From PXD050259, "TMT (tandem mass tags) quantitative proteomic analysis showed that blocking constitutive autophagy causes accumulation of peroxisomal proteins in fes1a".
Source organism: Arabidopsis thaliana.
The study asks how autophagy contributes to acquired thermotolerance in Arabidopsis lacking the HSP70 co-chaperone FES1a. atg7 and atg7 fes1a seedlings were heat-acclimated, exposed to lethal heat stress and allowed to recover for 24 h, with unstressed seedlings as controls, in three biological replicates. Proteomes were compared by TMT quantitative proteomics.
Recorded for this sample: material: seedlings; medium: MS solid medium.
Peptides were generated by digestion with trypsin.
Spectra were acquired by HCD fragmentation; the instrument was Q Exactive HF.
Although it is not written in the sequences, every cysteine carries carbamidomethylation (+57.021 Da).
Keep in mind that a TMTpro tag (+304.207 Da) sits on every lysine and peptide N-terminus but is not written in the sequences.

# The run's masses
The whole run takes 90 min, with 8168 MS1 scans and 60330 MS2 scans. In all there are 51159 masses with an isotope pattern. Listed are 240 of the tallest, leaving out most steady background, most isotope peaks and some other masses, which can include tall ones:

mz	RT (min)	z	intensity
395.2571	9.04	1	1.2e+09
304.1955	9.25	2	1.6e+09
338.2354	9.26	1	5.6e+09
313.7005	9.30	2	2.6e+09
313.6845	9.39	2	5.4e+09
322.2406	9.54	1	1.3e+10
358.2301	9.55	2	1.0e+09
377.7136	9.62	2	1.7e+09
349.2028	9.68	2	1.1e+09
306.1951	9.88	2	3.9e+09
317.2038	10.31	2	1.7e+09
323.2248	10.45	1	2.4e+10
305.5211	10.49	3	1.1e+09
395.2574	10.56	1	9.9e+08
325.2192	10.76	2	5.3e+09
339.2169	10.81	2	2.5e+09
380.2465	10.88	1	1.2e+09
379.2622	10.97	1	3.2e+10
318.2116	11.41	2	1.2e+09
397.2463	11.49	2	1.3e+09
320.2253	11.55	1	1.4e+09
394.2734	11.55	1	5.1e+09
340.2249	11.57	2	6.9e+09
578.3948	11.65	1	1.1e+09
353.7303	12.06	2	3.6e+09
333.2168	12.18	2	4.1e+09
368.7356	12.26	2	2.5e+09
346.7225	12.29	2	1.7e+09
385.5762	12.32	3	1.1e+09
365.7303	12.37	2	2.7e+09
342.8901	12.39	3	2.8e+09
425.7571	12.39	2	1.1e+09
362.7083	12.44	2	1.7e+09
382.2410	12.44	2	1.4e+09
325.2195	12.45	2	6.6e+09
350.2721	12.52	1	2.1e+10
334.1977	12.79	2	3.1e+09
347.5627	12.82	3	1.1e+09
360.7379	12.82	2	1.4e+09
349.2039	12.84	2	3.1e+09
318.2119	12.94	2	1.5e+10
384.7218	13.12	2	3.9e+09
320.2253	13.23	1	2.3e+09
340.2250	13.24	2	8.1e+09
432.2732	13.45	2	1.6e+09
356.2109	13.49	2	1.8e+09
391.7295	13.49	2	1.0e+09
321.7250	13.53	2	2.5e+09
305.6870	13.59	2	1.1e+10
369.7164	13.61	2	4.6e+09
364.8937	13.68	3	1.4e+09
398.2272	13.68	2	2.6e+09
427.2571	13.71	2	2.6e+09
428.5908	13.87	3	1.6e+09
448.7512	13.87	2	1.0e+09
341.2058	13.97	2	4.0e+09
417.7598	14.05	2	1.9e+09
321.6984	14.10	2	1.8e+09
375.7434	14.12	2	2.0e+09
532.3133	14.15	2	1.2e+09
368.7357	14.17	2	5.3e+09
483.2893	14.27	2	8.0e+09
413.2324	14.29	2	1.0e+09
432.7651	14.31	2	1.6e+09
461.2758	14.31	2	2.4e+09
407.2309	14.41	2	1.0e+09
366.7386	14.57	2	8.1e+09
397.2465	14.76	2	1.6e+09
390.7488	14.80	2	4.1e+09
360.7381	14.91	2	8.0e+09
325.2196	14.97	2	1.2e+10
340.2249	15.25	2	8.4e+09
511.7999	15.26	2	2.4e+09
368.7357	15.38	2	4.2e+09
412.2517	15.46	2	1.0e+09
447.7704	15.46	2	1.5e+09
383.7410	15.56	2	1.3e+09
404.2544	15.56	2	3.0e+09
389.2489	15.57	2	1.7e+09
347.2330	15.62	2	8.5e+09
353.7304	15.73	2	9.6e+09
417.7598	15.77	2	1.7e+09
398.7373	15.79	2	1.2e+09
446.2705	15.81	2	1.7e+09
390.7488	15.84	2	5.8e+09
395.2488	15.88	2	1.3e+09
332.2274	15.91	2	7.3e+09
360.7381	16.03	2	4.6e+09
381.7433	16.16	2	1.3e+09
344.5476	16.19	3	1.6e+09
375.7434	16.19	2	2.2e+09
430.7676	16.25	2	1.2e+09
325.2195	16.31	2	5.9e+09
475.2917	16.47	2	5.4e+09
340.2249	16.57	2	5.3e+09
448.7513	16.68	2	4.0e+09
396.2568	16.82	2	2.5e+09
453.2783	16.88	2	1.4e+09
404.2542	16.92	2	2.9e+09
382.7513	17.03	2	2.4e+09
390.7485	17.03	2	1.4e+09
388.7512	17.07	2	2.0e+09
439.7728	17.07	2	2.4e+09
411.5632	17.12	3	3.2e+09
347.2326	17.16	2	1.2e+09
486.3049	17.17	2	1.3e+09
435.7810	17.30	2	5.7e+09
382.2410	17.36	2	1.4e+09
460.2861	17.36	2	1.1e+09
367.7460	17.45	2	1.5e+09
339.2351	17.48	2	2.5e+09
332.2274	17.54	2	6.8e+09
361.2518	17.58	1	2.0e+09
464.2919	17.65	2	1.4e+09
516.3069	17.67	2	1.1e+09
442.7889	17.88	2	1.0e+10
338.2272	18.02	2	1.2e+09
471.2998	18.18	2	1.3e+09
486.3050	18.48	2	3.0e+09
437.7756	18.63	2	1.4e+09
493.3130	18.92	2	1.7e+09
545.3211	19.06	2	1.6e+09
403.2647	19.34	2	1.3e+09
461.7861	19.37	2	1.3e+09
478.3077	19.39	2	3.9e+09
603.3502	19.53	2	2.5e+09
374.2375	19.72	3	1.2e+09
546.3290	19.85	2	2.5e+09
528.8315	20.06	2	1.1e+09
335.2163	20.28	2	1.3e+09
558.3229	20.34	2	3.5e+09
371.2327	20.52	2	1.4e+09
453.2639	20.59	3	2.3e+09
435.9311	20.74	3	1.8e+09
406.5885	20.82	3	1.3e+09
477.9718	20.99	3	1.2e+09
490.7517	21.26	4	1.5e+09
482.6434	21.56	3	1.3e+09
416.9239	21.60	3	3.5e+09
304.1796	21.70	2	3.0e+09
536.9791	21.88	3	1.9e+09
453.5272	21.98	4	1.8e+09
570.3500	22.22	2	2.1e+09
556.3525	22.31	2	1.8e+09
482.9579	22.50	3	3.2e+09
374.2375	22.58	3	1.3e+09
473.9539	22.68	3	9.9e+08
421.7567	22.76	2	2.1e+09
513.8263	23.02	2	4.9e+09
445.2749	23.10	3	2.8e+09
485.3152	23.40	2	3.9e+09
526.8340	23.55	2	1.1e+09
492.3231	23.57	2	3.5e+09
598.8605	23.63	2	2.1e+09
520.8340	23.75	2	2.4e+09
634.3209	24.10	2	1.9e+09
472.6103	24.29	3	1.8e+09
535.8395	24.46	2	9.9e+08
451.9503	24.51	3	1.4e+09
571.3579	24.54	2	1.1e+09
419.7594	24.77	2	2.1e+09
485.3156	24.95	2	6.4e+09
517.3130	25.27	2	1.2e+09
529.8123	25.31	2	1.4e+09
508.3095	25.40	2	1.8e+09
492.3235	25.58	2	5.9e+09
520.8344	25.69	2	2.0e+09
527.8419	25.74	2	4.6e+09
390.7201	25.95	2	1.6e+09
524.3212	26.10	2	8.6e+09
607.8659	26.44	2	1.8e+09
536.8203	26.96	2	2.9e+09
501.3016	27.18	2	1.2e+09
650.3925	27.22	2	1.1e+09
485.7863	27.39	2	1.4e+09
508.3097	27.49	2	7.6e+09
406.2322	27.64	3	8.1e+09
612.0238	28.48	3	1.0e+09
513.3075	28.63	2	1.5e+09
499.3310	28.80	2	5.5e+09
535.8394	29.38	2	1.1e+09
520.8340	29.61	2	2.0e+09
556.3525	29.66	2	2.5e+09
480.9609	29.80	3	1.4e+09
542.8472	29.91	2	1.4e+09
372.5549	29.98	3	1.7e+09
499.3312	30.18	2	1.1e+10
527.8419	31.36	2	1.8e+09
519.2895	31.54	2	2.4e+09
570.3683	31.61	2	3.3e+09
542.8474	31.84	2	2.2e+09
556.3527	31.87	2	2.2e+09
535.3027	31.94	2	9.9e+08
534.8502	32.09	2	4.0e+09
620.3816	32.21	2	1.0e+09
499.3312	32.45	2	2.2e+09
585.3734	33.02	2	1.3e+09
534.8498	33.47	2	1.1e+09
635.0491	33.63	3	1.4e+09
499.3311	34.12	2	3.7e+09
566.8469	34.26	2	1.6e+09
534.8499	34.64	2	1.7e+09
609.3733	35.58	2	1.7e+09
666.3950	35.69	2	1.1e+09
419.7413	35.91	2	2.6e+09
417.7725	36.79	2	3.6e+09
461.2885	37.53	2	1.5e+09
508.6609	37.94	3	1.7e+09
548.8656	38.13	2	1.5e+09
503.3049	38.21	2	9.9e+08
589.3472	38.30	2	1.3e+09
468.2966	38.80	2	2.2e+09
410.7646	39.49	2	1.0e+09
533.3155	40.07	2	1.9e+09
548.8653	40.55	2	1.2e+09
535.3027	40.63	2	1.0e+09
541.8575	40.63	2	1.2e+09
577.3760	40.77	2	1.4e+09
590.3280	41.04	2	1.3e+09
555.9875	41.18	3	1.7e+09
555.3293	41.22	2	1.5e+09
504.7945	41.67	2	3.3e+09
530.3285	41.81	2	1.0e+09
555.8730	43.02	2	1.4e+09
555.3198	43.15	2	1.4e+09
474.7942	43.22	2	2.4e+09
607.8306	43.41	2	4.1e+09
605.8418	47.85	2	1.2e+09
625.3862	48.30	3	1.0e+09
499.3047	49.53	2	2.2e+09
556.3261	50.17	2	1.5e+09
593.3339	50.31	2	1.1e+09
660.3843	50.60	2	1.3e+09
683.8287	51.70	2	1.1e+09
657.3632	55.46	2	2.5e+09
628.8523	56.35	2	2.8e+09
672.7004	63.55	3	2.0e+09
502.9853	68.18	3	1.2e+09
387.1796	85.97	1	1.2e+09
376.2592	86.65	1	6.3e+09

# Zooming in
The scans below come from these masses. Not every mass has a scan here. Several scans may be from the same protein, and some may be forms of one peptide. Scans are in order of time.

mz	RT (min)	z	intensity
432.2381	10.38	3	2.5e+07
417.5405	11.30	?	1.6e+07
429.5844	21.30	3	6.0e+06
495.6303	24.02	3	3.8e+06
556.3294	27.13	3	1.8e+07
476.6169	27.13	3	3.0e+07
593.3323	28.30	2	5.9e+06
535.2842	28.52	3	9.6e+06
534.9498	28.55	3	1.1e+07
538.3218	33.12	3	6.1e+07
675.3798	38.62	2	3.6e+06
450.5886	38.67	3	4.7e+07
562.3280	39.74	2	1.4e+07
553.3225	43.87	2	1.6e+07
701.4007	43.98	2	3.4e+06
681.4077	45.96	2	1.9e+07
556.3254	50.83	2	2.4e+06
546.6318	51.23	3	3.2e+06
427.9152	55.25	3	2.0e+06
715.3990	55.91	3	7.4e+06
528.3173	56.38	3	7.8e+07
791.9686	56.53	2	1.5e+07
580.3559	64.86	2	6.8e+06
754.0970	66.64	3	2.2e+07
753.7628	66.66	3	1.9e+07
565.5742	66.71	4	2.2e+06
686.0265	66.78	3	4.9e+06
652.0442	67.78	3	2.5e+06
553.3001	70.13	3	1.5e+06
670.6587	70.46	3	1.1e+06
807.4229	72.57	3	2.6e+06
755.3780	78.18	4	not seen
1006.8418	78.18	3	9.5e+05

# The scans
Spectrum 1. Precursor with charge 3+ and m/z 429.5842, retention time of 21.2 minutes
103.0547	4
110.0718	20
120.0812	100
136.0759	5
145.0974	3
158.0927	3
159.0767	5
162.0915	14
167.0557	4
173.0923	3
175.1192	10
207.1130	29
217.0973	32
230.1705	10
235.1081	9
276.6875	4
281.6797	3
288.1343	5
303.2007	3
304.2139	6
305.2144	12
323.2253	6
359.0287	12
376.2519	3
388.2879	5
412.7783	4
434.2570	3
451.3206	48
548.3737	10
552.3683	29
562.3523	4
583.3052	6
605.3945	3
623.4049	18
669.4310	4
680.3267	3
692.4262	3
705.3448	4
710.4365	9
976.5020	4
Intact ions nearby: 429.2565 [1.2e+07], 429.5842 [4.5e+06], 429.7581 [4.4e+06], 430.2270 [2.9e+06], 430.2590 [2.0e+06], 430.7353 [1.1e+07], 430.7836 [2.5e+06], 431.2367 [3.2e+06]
Annotation: 451.3206 (y1), 548.3737 (y2), 605.3945 (y3), 303.2007 (y3^2+), 692.4262 (y4), 305.2144 (cleaved tag)
Proposed sequence: M[+15.9949]AASGPK isolated at M+1
ID confidence: weak
Could also be: n/a

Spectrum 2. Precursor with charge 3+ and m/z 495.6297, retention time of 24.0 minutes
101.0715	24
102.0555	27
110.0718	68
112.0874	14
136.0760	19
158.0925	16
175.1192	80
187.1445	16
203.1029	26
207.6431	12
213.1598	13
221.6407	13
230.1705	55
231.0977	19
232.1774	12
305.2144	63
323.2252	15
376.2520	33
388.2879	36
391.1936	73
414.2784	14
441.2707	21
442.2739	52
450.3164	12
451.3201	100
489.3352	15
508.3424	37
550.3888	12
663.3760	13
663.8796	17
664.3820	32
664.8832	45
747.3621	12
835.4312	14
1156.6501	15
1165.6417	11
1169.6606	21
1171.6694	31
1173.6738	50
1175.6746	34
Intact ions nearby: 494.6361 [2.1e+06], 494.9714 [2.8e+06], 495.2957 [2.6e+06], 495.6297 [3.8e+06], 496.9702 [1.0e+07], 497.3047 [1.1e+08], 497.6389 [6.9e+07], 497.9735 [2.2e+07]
Annotation: 175.1192 (y1), 442.2739 (b1), 221.6407 (b1^2+), 158.0925 (y1-NH3), 414.2784 (a1), 102.0555 (Imm-E), 110.0718 (Imm-H), 112.0874 (Imm-R-NH3), 305.2144 (cleaved tag)
Proposed sequence: HVEALRRGSR
ID confidence: very weak
Could also be: n/a

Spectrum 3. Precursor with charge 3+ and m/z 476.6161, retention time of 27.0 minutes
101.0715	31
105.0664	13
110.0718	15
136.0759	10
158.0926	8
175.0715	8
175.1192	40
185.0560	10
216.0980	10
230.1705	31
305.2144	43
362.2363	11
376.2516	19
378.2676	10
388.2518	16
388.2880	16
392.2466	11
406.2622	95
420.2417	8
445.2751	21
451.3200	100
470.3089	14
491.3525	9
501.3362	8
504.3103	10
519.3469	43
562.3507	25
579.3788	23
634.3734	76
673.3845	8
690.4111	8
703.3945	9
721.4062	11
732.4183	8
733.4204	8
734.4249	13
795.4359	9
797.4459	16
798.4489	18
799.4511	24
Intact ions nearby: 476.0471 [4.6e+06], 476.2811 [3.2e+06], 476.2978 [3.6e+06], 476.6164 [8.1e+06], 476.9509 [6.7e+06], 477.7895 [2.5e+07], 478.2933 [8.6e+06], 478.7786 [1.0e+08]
Annotation: none
Proposed sequence: not identified

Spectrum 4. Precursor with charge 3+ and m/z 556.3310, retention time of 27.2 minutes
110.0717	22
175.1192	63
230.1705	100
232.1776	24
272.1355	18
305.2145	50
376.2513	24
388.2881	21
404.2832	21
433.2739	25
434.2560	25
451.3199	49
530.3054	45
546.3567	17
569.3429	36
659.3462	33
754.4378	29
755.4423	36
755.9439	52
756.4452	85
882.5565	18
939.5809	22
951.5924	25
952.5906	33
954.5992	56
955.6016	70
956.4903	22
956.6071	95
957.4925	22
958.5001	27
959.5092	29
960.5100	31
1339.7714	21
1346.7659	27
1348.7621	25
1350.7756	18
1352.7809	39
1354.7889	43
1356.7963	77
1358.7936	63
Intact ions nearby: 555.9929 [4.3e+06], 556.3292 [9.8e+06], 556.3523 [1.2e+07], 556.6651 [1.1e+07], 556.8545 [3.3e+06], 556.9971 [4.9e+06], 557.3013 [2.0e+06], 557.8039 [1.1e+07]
Annotation: 175.1192 (y1), 530.3054 (y4), 659.3462 (y5), 376.2513 (b1), 569.3429 (b5^2+), 272.1355 (y2-NH3), 305.2145 (cleaved tag)
Proposed sequence: AAKEELQNR
ID confidence: strong
Could also be: n/a

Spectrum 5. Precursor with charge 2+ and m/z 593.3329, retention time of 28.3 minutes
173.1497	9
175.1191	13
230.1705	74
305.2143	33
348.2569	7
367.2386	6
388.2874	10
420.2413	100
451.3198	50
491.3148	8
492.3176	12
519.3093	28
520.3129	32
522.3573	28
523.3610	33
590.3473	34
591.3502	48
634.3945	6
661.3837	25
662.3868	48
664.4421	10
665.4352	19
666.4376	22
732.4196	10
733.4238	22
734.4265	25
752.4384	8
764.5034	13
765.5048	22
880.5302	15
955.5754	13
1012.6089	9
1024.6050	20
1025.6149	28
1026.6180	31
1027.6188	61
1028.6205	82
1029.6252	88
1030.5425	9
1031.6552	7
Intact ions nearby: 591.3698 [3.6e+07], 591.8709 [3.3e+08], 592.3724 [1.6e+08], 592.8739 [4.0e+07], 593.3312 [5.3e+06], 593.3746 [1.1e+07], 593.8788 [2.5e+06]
Annotation: 175.1191 (y1), 305.2143 (cleaved tag)
Proposed sequence: YTASGLNR
ID confidence: very weak
Could also be: n/a

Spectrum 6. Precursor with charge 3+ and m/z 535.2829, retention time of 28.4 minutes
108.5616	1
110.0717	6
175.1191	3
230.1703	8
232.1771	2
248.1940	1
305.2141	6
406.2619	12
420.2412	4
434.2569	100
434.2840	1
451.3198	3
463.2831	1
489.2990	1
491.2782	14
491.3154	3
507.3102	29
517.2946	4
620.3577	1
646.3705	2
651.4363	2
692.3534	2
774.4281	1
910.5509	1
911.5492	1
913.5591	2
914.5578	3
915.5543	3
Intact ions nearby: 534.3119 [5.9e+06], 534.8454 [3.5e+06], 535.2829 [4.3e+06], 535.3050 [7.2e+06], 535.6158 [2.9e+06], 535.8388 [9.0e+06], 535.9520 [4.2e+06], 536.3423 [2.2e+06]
Annotation: 175.1191 (y1), 646.3705 (y6), 774.4281 (y7), 692.3534 (b4), 110.0717 (Imm-H), 305.2141 (cleaved tag)
Proposed sequence: NASDHQAVMGLR isolated at M+1
ID confidence: moderate
Could also be: N[+0.9840]ASDHQAVMGLR, very weak
Either deamidation, or the instrument picked a heavier isotope.

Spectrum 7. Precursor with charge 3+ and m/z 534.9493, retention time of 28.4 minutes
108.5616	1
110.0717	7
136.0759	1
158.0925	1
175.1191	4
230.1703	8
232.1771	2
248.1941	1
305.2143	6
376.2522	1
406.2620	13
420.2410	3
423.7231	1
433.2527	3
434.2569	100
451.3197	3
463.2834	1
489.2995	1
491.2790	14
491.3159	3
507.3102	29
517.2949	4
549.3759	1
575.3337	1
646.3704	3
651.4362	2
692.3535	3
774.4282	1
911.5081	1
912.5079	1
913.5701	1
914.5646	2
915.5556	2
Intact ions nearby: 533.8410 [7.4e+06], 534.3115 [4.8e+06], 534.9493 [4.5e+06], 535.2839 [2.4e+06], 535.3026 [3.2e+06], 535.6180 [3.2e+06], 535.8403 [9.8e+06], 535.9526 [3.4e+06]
Annotation: 175.1191 (y1), 575.3337 (y5), 646.3704 (y6), 774.4282 (y7), 692.3535 (b4), 158.0925 (y1-NH3), 110.0717 (Imm-H), 305.2143 (cleaved tag)
Proposed sequence: NASDHQAVMGLR
ID confidence: strong
Could also be: n/a

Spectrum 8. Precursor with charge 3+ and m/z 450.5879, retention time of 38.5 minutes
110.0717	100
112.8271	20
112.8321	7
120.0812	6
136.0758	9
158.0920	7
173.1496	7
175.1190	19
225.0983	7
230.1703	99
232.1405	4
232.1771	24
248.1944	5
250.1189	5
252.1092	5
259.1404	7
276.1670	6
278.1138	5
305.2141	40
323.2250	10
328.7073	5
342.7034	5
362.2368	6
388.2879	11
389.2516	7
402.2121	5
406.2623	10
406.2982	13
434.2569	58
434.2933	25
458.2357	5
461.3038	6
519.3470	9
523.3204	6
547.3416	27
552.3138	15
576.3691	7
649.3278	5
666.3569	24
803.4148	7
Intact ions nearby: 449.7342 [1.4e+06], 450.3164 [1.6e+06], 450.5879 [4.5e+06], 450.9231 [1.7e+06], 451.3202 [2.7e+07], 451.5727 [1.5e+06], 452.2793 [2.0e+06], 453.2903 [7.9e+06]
Annotation: 175.1190 (y1), 276.1670 (y2), 389.2516 (y3), 552.3138 (y4), 666.3569 (y5), 803.4148 (y6), 402.2121 (y6^2+), 434.2569 (b1), 547.3416 (b2), 342.7034 (b3^2+), 158.0920 (y1-NH3), 259.1404 (y2-NH3), 649.3278 (y5-NH3), 406.2623 (a1), 519.3470 (a2), 250.1189 (internal NY-CO), 252.1092 (internal HN), 278.1138 (internal NY), 110.0717 (Imm-H), 136.0758 (Imm-Y), 305.2141 (cleaved tag)
Proposed sequence: EIHNYLTR
ID confidence: very strong
Could also be: n/a

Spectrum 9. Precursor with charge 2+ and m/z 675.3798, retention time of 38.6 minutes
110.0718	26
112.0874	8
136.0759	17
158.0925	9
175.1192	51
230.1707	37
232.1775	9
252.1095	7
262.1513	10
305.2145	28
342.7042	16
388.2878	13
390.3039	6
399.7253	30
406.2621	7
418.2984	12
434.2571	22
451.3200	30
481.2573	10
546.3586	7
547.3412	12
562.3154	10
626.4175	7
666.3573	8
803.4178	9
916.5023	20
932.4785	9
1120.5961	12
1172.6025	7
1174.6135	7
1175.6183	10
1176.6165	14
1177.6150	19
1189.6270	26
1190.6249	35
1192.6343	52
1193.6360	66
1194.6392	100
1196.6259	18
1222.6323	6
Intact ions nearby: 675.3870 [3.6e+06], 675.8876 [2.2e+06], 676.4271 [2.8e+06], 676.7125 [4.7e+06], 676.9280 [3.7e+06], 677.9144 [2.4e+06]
Same neutral mass as scan 8, at another charge and at about the same time. Recurring here: that scan's b1, b2, y1, y5 and y6.
Annotation: 175.1192 (y1), 666.3573 (y5), 803.4178 (y6), 916.5023 (y7), 434.2571 (b1), 547.3412 (b2), 399.7253 (b4^2+), 481.2573 (b5^2+), 158.0925 (y1-NH3), 406.2621 (a1), 110.0718 (Imm-H), 112.0874 (Imm-R-NH3), 136.0759 (Imm-Y), 305.2145 (cleaved tag)
Proposed sequence: EIHNYLTR
ID confidence: very strong
Could also be: n/a

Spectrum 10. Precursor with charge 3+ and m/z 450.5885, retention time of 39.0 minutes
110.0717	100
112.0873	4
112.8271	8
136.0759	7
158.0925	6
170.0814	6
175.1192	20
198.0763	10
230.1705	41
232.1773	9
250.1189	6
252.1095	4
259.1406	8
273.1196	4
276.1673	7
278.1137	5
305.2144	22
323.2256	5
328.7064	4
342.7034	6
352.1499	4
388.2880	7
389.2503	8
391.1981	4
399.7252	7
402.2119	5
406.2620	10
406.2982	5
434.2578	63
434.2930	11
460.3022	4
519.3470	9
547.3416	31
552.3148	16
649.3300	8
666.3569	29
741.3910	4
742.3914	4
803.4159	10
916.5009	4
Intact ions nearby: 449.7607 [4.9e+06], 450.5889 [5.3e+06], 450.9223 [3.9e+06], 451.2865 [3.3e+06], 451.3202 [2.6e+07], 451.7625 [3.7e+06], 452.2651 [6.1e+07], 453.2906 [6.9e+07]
The same neutral mass as scan 9, at another charge and at about the same time. The peaks in common include scan 9's b1, b2, b4^2+, y1, y5, y6 and y7.
Annotation: 175.1192 (y1), 276.1673 (y2), 389.2503 (y3), 552.3148 (y4), 666.3569 (y5), 803.4159 (y6), 402.2119 (y6^2+), 916.5009 (y7), 434.2578 (b1), 547.3416 (b2), 342.7034 (b3^2+), 399.7252 (b4^2+), 158.0925 (y1-NH3), 259.1406 (y2-NH3), 649.3300 (y5-NH3), 406.2620 (a1), 519.3470 (a2), 250.1189 (internal NY-CO), 252.1095 (internal HN), 278.1137 (internal NY), 391.1981 (internal NYL), 110.0717 (Imm-H), 112.0873 (Imm-R-NH3), 136.0759 (Imm-Y), 305.2144 (cleaved tag)
Proposed sequence: EIHNYLTR
ID confidence: very strong
Could also be: n/a

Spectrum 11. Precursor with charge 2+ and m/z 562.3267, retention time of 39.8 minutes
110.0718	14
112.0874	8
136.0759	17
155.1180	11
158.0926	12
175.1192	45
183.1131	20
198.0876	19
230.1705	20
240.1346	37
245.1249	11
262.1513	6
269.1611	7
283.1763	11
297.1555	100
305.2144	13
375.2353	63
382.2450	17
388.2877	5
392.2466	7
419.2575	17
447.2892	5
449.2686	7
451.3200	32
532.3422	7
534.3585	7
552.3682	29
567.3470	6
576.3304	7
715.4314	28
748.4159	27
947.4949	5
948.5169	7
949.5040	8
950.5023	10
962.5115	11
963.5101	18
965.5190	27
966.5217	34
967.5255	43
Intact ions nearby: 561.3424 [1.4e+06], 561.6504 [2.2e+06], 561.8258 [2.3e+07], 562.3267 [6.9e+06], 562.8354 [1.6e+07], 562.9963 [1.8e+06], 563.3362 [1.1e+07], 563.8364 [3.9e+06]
Annotation: 175.1192 (y1), 262.1513 (y2), 375.2353 (y3), 419.2575 (b1), 532.3422 (b2), 748.4159 (b4), 158.0926 (y1-NH3), 245.1249 (y2-NH3), 112.0874 (Imm-R-NH3), 305.2144 (cleaved tag)
Proposed sequence: NITDLSR isolated at M+1
ID confidence: very strong
Could also be: n/a

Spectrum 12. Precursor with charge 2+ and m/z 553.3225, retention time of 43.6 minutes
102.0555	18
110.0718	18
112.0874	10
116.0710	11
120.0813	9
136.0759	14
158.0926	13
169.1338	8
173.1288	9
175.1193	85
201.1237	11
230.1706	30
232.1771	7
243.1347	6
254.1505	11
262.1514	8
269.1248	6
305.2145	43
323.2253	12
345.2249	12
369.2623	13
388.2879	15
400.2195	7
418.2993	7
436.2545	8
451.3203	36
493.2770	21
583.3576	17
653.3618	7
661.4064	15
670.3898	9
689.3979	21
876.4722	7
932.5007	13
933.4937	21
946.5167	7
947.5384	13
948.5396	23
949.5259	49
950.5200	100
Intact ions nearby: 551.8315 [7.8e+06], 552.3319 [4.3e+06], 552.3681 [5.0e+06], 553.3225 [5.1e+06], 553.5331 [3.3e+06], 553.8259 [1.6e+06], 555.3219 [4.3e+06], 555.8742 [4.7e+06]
Annotation: 175.1193 (y1), 670.3898 (y6), 436.2545 (b1), 493.2770 (b2), 689.3979 (b4), 158.0926 (y1-NH3), 400.2195 (y3-NH3), 653.3618 (y6-NH3), 661.4064 (a4), 254.1505 (internal GPV), 102.0555 (Imm-E), 112.0874 (Imm-R-NH3), 305.2145 (cleaved tag)
Proposed sequence: MGPVLER
ID confidence: very strong
Could also be: n/a

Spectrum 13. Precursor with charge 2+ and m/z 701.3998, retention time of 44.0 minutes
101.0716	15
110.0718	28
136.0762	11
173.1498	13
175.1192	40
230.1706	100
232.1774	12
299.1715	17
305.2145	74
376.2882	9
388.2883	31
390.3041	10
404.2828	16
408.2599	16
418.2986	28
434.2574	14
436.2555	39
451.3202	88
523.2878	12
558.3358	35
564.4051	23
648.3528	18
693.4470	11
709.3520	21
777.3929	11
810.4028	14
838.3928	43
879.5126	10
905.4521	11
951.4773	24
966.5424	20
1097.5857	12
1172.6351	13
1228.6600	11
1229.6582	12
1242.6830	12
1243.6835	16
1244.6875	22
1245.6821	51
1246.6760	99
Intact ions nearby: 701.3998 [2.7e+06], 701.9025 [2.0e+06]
Annotation: 451.3202 (y1), 564.4051 (y2), 693.4470 (y3), 879.5126 (y5), 966.5424 (y6), 436.2555 (b1), 523.2878 (b2), 709.3520 (b4), 838.3928 (b5), 951.4773 (b6), 408.2599 (a1), 810.4028 (a5), 305.2145 (cleaved tag)
Proposed sequence: MSGEELK
ID confidence: very strong
Could also be: n/a

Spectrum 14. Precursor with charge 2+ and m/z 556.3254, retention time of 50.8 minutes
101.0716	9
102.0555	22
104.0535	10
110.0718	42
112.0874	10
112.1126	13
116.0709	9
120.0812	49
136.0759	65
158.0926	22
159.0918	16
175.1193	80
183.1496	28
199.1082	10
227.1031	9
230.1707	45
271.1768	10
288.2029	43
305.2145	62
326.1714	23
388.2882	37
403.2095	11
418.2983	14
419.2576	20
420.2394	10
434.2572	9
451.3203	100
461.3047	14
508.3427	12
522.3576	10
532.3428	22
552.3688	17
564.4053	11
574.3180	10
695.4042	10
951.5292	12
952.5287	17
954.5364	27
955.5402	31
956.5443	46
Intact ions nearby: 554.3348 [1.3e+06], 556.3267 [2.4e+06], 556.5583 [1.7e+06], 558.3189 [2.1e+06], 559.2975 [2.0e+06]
Annotation: none
Proposed sequence: none found

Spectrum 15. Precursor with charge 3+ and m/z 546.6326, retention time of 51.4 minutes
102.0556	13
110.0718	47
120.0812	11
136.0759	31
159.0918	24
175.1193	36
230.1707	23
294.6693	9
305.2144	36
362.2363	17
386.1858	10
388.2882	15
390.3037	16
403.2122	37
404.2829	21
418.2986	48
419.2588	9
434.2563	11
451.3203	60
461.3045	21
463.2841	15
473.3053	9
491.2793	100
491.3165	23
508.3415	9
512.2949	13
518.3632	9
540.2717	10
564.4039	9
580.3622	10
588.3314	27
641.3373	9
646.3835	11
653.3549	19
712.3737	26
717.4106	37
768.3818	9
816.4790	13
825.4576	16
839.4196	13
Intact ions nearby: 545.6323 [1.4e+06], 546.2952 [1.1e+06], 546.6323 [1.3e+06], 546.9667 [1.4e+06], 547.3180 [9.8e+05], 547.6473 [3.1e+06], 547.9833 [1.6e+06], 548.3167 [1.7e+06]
Annotation: 175.1193 (y1), 403.2122 (y3), 540.2717 (y4), 653.3549 (y5), 768.3818 (y6), 839.4196 (y7), 362.2363 (b1), 491.2793 (b2), 588.3314 (b3), 386.1858 (y3-NH3), 463.2841 (a2), 102.0556 (Imm-E), 110.0718 (Imm-H), 305.2144 (cleaved tag)
Proposed sequence: GEPPLADLHPMR isolated at M+1
ID confidence: very strong
Could also be: n/a

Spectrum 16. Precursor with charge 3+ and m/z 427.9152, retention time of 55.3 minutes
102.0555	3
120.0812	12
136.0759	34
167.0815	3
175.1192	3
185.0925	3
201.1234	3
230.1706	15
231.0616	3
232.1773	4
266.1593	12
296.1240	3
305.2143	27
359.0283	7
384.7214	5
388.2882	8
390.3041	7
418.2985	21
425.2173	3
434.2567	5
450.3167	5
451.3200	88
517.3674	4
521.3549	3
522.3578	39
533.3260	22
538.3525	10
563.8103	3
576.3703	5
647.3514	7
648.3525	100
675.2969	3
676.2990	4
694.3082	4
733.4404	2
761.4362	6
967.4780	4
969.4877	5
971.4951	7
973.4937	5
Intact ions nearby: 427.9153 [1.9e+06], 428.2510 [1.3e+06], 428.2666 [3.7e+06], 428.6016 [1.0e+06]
Annotation: none
Proposed sequence: unknown

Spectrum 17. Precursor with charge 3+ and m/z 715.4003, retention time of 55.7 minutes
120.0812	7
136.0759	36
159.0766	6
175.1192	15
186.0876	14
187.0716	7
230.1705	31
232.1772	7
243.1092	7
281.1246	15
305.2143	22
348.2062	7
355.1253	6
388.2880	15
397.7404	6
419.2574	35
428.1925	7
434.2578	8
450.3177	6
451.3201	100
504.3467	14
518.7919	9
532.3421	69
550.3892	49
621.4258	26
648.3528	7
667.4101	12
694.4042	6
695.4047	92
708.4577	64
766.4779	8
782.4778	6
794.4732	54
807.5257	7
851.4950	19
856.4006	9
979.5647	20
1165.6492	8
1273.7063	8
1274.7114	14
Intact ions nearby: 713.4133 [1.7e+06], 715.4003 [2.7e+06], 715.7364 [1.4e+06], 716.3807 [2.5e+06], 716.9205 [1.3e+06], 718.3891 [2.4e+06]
Annotation: 451.3201 (y1), 550.3892 (y2), 621.4258 (y3), 708.4577 (y4), 807.5257 (y5), 1165.6492 (y9), 419.2574 (b1), 532.3421 (b2), 695.4047 (b3), 794.4732 (b4), 851.4950 (b5), 504.3467 (a2), 667.4101 (a3), 766.4779 (a4), 159.0766 (internal SA), 186.0876 (internal GQ), 187.0716 (internal GE), 243.1092 (internal GQG), 136.0759 (Imm-Y), 305.2143 (cleaved tag)
Proposed sequence: NIYVGQGEN[+0.9840]GVSAVK
ID confidence: strong
Could also be: n/a

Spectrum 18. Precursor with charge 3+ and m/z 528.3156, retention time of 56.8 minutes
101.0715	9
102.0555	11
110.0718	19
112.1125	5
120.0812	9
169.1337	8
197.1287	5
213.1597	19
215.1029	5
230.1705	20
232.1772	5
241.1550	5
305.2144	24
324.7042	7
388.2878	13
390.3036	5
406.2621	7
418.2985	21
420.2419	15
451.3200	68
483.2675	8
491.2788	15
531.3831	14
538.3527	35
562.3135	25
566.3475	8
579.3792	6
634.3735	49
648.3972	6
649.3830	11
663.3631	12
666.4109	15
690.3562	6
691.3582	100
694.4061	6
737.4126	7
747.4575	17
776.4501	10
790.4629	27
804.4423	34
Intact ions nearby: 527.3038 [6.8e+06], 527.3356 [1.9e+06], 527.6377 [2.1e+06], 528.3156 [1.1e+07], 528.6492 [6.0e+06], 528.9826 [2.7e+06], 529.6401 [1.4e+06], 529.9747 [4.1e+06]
Annotation: 451.3200 (y1), 538.3527 (y2), 666.4109 (y3), 420.2419 (b1), 491.2788 (b2), 562.3135 (b3), 691.3582 (b4), 804.4423 (b5), 648.3972 (y3-H2O), 649.3830 (y3-NH3), 324.7042 (y3-H2O^2+), 663.3631 (a4), 776.4501 (a5), 101.0715 (Imm-Q), 102.0555 (Imm-E), 305.2144 (cleaved tag)
Proposed sequence: DAAELIQSK
ID confidence: very strong
Could also be: n/a

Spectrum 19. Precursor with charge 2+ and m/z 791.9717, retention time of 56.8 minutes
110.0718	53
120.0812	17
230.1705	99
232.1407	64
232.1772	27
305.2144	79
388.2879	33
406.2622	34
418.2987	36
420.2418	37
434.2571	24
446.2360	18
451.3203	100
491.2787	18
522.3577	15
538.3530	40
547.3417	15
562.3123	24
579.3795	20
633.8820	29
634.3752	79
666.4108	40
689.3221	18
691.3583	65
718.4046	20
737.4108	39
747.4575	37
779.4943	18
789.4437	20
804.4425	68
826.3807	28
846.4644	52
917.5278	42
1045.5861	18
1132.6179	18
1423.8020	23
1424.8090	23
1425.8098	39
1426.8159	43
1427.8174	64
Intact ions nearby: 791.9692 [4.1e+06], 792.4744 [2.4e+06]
Same neutral mass as scan 18, in a different charge state and at about the same time. Recurring here: that scan's b1, b2, b3, b4, b5, y1, y2 and y3.
Annotation: 451.3203 (y1), 538.3530 (y2), 666.4108 (y3), 779.4943 (y4), 420.2418 (b1), 491.2787 (b2), 562.3123 (b3), 691.3583 (b4), 804.4425 (b5), 917.5278 (b6), 1045.5861 (b7), 1132.6179 (b8), 305.2144 (cleaved tag)
Proposed sequence: DAAELIQSK
ID confidence: very strong
Could also be: n/a

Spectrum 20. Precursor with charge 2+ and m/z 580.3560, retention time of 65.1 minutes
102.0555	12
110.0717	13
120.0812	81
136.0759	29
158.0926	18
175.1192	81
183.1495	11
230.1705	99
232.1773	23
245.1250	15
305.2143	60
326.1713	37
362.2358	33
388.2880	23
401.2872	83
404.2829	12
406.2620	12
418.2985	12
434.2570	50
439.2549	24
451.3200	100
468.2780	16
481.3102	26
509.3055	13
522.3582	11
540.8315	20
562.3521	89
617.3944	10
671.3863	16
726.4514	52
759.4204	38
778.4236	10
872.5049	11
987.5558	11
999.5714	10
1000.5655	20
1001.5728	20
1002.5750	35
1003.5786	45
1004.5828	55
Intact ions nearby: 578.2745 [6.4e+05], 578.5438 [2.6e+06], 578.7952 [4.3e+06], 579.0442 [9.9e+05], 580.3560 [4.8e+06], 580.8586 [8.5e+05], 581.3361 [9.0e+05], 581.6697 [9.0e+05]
Annotation: 175.1192 (y1), 401.2872 (y3), 726.4514 (y6), 434.2570 (b1), 759.4204 (b4), 872.5049 (b5), 158.0926 (y1-NH3), 406.2620 (a1), 326.1713 (internal PLD), 439.2549 (internal PLDL), 102.0555 (Imm-E), 305.2143 (cleaved tag)
Proposed sequence: EPLDLIR
ID confidence: strong
Could also be: n/a

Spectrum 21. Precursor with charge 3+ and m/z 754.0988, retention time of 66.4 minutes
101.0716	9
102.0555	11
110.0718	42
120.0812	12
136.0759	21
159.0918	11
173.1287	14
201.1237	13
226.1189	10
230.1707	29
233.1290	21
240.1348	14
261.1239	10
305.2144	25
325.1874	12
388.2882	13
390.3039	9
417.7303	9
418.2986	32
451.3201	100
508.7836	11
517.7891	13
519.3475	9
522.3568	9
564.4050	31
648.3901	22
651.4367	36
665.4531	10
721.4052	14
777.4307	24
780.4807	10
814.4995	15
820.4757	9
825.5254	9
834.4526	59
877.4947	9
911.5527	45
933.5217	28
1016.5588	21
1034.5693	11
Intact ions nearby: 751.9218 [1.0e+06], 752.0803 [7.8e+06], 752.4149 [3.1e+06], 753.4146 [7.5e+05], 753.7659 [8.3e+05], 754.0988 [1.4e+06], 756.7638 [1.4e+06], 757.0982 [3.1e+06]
Annotation: 451.3201 (y1), 564.4050 (y2), 651.4367 (y3), 814.4995 (y4), 911.5527 (y5), 418.2986 (b1), 519.3475 (b2), 648.3901 (b3), 777.4307 (b4), 834.4526 (b5), 933.5217 (b6), 1034.5693 (b7), 1016.5588 (b7-H2O), 390.3039 (a1), 173.1287 (internal VT-CO), 201.1237 (internal VT), 226.1189 (internal QP), 233.1290 (internal PY-CO), 261.1239 (internal PY), 101.0716 (Imm-Q), 102.0555 (Imm-E), 136.0759 (Imm-Y), 305.2144 (cleaved tag)
Proposed sequence: ITEEGVTVSQPYSLK isolated at M+1
ID confidence: very strong
Could also be: n/a

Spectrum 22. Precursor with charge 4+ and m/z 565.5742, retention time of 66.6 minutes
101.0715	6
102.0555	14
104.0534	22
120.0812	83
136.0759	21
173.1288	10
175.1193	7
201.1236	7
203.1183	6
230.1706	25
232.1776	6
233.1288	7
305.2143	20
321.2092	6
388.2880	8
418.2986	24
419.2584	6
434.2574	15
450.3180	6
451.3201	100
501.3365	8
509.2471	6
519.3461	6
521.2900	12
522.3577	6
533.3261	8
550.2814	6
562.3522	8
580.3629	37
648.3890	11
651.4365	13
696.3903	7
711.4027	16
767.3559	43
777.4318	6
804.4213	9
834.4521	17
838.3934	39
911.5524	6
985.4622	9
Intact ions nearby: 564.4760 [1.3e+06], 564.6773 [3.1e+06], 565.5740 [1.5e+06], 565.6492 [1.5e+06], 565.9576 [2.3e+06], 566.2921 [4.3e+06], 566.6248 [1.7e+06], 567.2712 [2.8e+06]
Annotation: 451.3201 (y1), 651.4365 (y3), 911.5524 (y5), 418.2986 (b1), 519.3461 (b2), 648.3890 (b3), 777.4318 (b4), 834.4521 (b5), 501.3365 (b2-H2O), 101.0715 (Imm-Q), 102.0555 (Imm-E), 136.0759 (Imm-Y), 305.2143 (cleaved tag)
Proposed sequence: ITEEGVTVSQPYSLK
ID confidence: very strong
Could also be: n/a
Probably mixed in: ESMDAFMEK, 3+, precursor 565.96. Ions: 521.2900 (b2), 580.3629 (y2), 711.4027 (y3), 767.3559 (b4), 838.3934 (b5), 985.4622 (b6)

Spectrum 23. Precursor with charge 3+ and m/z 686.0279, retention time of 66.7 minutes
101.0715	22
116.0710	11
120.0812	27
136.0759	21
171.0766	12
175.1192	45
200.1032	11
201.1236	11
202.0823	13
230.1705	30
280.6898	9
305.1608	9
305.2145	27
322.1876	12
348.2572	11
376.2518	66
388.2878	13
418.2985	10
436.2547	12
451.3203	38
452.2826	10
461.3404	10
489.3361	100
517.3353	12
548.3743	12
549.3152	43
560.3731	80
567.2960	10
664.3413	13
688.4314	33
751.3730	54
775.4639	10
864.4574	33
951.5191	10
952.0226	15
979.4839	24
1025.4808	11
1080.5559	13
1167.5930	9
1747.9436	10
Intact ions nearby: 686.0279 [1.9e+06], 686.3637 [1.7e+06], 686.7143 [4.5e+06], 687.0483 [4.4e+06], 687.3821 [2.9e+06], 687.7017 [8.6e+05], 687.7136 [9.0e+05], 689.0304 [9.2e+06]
Annotation: 175.1192 (y1), 322.1876 (y2), 549.3152 (y4), 664.3413 (y5), 751.3730 (y6), 864.4574 (y7), 979.4839 (y8), 376.2518 (b1), 489.3361 (b2), 560.3731 (b3), 688.4314 (b4), 775.4639 (b5), 305.1608 (y2-NH3), 348.2572 (a1), 461.3404 (a2), 200.1032 (internal AQ), 201.1236 (internal IS), 202.0823 (internal SN), 101.0715 (Imm-Q), 120.0812 (Imm-F), 305.2145 (cleaved tag)
Proposed sequence: AIAQSNSTDISDNLFR
ID confidence: very strong
Could also be: n/a

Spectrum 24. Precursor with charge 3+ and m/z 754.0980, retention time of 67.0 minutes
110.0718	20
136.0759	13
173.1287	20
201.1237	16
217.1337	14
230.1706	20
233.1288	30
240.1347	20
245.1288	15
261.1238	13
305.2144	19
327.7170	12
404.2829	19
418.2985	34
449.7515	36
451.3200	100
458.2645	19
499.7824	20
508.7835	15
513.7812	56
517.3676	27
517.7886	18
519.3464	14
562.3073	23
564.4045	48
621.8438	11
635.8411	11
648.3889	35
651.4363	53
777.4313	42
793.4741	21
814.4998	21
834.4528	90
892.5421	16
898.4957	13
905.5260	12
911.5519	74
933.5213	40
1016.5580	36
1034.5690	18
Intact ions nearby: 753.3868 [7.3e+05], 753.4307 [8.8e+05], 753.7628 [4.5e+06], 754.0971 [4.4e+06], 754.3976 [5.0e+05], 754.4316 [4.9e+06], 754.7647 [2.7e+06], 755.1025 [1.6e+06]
Annotation: 451.3200 (y1), 564.4045 (y2), 651.4363 (y3), 814.4998 (y4), 911.5519 (y5), 418.2985 (b1), 519.3464 (b2), 648.3889 (b3), 777.4313 (b4), 834.4528 (b5), 933.5213 (b6), 1034.5690 (b7), 1016.5580 (b7-H2O), 905.5260 (a6), 173.1287 (internal VT-CO), 201.1237 (internal VT), 233.1288 (internal PY-CO), 261.1238 (internal PY), 136.0759 (Imm-Y), 305.2144 (cleaved tag)
Proposed sequence: ITEEGVTVSQPYSLK isolated at M+1
ID confidence: very strong
Could also be: n/a

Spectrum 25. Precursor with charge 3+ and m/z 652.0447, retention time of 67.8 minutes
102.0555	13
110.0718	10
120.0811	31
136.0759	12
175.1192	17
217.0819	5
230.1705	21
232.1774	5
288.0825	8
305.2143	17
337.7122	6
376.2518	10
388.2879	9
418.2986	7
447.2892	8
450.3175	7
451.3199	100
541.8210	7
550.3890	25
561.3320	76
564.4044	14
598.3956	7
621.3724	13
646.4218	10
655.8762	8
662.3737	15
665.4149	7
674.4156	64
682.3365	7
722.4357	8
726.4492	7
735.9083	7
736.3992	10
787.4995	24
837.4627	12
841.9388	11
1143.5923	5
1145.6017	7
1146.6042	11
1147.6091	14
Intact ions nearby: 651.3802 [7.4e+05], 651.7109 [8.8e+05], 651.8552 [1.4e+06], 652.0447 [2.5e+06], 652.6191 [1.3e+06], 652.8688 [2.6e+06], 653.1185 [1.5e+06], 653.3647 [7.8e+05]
Annotation: 451.3199 (y1), 550.3890 (y2), 665.4149 (y3), 722.4357 (y4), 837.4627 (y5), 376.2518 (b1), 447.2892 (b2), 561.3320 (b3), 674.4156 (b4), 787.4995 (b5), 646.4218 (a4), 217.0819 (internal SE), 288.0825 (internal N[+0.9840]GD), 102.0555 (Imm-E), 305.2143 (cleaved tag)
Proposed sequence: AANILLSEN[+0.9840]GDVK isolated at M+1
ID confidence: strong
Could also be: n/a

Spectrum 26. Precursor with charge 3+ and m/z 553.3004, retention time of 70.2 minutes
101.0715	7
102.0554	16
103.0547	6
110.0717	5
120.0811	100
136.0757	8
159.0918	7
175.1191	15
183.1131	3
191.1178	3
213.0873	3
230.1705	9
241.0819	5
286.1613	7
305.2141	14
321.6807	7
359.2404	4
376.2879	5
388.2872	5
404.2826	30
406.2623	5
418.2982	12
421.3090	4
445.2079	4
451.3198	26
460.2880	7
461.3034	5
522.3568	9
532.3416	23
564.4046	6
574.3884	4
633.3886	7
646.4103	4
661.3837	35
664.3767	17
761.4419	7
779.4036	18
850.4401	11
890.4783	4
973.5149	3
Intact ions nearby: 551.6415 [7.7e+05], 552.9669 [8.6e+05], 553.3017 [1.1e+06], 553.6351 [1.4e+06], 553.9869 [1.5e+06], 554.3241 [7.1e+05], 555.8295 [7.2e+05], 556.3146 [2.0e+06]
Annotation: 175.1191 (y1), 359.2404 (y3), 460.2880 (y4), 664.3767 (y6), 779.4036 (y7), 850.4401 (y8), 404.2826 (b1), 532.3416 (b2), 661.3837 (b3), 376.2879 (a1), 633.3886 (a3), 101.0715 (Imm-Q), 102.0554 (Imm-E), 120.0811 (Imm-F), 305.2141 (cleaved tag)
Proposed sequence: VQEFAN[+0.9840]GFTAIR
ID confidence: very strong
Could also be: n/a

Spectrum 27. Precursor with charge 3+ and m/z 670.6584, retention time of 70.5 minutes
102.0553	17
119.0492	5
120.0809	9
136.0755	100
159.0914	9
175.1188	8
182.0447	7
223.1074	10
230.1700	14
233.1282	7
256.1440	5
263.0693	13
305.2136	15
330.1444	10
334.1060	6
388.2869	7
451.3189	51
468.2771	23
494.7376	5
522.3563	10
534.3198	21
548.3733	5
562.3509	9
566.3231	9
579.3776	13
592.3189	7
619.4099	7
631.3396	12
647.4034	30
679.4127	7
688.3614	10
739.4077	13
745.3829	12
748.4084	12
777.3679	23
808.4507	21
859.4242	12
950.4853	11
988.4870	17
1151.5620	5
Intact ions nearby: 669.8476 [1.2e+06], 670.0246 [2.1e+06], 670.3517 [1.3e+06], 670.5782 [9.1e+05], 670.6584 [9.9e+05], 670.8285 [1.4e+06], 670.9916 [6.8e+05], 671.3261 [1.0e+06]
Annotation: 175.1188 (y1), 592.3189 (y5), 748.4084 (y7), 777.3679 (b6), 102.0553 (Imm-E), 120.0809 (Imm-F), 159.0914 (Imm-W), 305.2136 (cleaved tag)
Proposed sequence: GGEGGDPWSDGVFNGVR
ID confidence: strong
Could also be: n/a
Probably mixed in: YYGGNEYIDM[+15.9949]AETLCQK, 4+, precursor 670.58. Ions: 451.3189 (y1), 579.3776 (y2), 631.3396 (b2), 688.3614 (b3), 739.4077 (y3), 745.3829 (b4), 859.4242 (b5)

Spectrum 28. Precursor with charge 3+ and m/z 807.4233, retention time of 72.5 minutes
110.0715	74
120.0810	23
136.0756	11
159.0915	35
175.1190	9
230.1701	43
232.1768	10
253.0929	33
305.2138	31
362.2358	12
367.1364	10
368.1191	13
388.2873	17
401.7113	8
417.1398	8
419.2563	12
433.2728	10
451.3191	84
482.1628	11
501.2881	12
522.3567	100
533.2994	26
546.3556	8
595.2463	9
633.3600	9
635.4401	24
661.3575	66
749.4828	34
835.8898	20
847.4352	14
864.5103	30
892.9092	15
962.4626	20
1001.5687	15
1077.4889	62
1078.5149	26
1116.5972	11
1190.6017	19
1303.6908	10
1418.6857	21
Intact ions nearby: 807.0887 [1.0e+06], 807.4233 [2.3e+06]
Annotation: 451.3191 (y1), 522.3567 (y2), 635.4401 (y3), 749.4828 (y4), 864.5103 (y5), 1001.5687 (y6), 501.2881 (y6^2+), 1116.5972 (y7), 362.2358 (b1), 419.2563 (b2), 533.2994 (b3), 661.3575 (b4), 847.4352 (b5), 962.4626 (b6), 1077.4889 (b7), 1418.6857 (b10), 835.8898 (b12^2+), 892.9092 (b13^2+), 633.3600 (a4), 253.0929 (internal DH), 367.1364 (internal HDN), 368.1191 (internal DHD), 417.1398 (internal WDD), 482.1628 (internal DHDN), 110.0715 (Imm-H), 159.0915 (Imm-W), 305.2138 (cleaved tag)
Proposed sequence: GGNQWDDLLDHDNIAK isolated at M+1
ID confidence: very strong
Could also be: n/a

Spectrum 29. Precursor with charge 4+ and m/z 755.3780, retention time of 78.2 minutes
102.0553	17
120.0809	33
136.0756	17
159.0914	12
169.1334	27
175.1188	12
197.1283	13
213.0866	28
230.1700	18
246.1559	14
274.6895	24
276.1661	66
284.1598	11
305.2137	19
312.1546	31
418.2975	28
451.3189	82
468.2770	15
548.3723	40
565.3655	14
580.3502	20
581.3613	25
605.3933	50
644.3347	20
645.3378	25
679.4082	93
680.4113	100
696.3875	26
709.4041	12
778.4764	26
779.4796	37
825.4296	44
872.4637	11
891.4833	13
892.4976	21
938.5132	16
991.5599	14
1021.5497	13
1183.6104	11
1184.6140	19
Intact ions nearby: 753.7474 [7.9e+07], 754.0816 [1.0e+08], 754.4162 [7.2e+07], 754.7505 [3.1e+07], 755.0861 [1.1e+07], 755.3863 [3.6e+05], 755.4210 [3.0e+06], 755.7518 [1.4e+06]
Annotation: 451.3189 (y1), 548.3723 (y2), 274.6895 (y2^2+), 605.3933 (y3), 468.2770 (b1), 581.3613 (b2), 696.3875 (b3), 825.4296 (b4), 938.5132 (b5), 1021.5497 (b6-H2O), 102.0553 (Imm-E), 136.0756 (Imm-Y), 159.0914 (Imm-W), 305.2137 (cleaved tag)
Proposed sequence: YLDELTLNDNMWDDGNSLGPK
ID confidence: strong
Could also be: n/a

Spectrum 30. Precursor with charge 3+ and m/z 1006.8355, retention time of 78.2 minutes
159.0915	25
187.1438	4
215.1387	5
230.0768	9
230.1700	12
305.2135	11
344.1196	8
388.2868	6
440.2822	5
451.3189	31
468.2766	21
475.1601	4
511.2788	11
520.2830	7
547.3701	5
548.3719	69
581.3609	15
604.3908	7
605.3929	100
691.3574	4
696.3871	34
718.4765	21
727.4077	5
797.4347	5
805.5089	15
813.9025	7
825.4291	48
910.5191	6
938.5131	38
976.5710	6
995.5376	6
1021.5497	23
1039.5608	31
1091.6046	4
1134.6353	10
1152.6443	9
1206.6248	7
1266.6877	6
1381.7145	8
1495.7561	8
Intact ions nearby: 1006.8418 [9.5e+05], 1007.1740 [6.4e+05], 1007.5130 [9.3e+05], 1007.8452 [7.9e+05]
Same neutral mass as scan 29, at another charge and at about the same time. Shared peaks include that scan's b1, b2, b3, b4, b5, y1, y2 and y3.
Annotation: 451.3189 (y1), 548.3719 (y2), 605.3929 (y3), 718.4765 (y4), 805.5089 (y5), 976.5710 (y7), 1091.6046 (y8), 1206.6248 (y9), 468.2766 (b1), 581.3609 (b2), 696.3871 (b3), 825.4291 (b4), 938.5131 (b5), 1039.5608 (b6), 1152.6443 (b7), 1266.6877 (b8), 1381.7145 (b9), 1495.7561 (b10), 1021.5497 (b6-H2O), 1134.6353 (b7-H2O), 440.2822 (a1), 797.4347 (a4), 910.5191 (a5), 187.1438 (internal LT-CO), 215.1387 (internal LT), 230.0768 (internal ND), 344.1196 (internal NDN), 475.1601 (internal NDNM), 159.0915 (Imm-W), 305.2135 (cleaved tag)
Proposed sequence: YLDELTLNDNMWDDGNSLGPK
ID confidence: very strong
Could also be: n/a

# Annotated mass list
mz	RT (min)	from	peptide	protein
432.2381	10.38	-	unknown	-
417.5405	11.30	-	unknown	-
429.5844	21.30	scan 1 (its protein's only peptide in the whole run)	M[+15.9949]AASGPK isolated at M+1 (uncertain)	SS3, if the peptide is right (rests on one peptide)
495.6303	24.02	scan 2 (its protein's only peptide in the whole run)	HVEALRRGSR (only a guess)	Secreted protein (A0A5S9YBL7), if the peptide is right (rests on one peptide)
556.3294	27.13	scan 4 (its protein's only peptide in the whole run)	AAKEELQNR	SS3 (rests on one peptide)
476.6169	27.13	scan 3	unknown	-
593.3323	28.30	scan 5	YTASGLNR (only a guess)	Proline-rich cell wall protein-like (Q8LG11), if the peptide is right
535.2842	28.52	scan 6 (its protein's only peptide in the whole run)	NASDHQAVMGLR isolated at M+1 (uncertain)	NCBP (rests on one peptide)
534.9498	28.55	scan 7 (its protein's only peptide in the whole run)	NASDHQAVMGLR	NCBP (rests on one peptide)
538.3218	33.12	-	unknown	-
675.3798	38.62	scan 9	EIHNYLTR	PBG1
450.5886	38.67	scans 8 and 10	EIHNYLTR	PBG1
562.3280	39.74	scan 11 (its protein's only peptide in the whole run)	NITDLSR isolated at M+1	hypothetical protein (A0A7G2FCR6) (rests on one peptide)
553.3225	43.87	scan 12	MGPVLER	PPD5
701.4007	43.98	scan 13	MSGEELK	PPD5
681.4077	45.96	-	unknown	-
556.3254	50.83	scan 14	unknown	-
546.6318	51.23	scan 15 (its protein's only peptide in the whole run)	GEPPLADLHPMR isolated at M+1	non-specific serine/threonine protein kinase (Q9MAI7) (rests on one peptide)
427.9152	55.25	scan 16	unknown	-
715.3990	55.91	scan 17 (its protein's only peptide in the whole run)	NIYVGQGEN[+0.9840]GVSAVK	JAL4 (rests on one peptide)
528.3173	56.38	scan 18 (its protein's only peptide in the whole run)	DAAELIQSK	DUF7906 domain-containing protein (A0A178UTU7) (rests on one peptide)
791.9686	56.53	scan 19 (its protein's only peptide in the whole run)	DAAELIQSK	DUF7906 domain-containing protein (A0A178UTU7) (rests on one peptide)
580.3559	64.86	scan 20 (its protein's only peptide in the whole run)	EPLDLIR	LSM3A (or a close relative) (rests on one peptide)
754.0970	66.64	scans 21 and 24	ITEEGVTVSQPYSLK isolated at M+1	PBG1
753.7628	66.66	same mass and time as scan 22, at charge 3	ITEEGVTVSQPYSLK	PBG1
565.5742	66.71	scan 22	ITEEGVTVSQPYSLK	PBG1
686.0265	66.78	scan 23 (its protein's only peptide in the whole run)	AIAQSNSTDISDNLFR	hypothetical protein (A0A7G2FCR6) (rests on one peptide)
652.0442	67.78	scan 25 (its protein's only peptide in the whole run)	AANILLSEN[+0.9840]GDVK isolated at M+1	non-specific serine/threonine protein kinase (Q9MAI7) (rests on one peptide)
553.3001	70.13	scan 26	VQEFAN[+0.9840]GFTAIR	Proline-rich cell wall protein-like (Q8LG11)
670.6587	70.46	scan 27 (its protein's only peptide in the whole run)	GGEGGDPWSDGVFNGVR	JAL4 (rests on one peptide)
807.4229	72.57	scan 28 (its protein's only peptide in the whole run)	GGNQWDDLLDHDNIAK isolated at M+1	JAL4 (rests on one peptide)
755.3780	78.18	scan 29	YLDELTLNDNMWDDGNSLGPK	PBG1
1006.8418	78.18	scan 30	YLDELTLNDNMWDDGNSLGPK	PBG1

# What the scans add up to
- Scans 8, 9, 10, 21, 22, 24, 29 and 30: 3 peptides of Proteasome subunit beta type-4 (PBG1, Q7DLR9). These scans cover residues 89-117 and 213-227 of its 246 residues.
- Scans 11 and 23: 2 peptides of hypothetical protein (AT9943_LOCUS20646, A0A7G2FCR6). These scans cover residues 307-322 and 394-400 of its 543 residues.
- Scans 12 and 13: 2 peptides of PsbP domain-containing protein 5, chloroplastic (PPD5, P82715). These scans cover residues 85-91 and 266-272 of its 297 residues.
- Scans 15 and 25: 2 peptides of non-specific serine/threonine protein kinase (Q9MAI7). These scans cover residues 149-161 and 218-229 of its 690 residues.
- Scans 17, 27 and 28: 3 peptides of Jacalin-related lectin 4 (JAL4, Q9LQ31). These scans cover residues 12-27 and 608-639 of its 745 residues.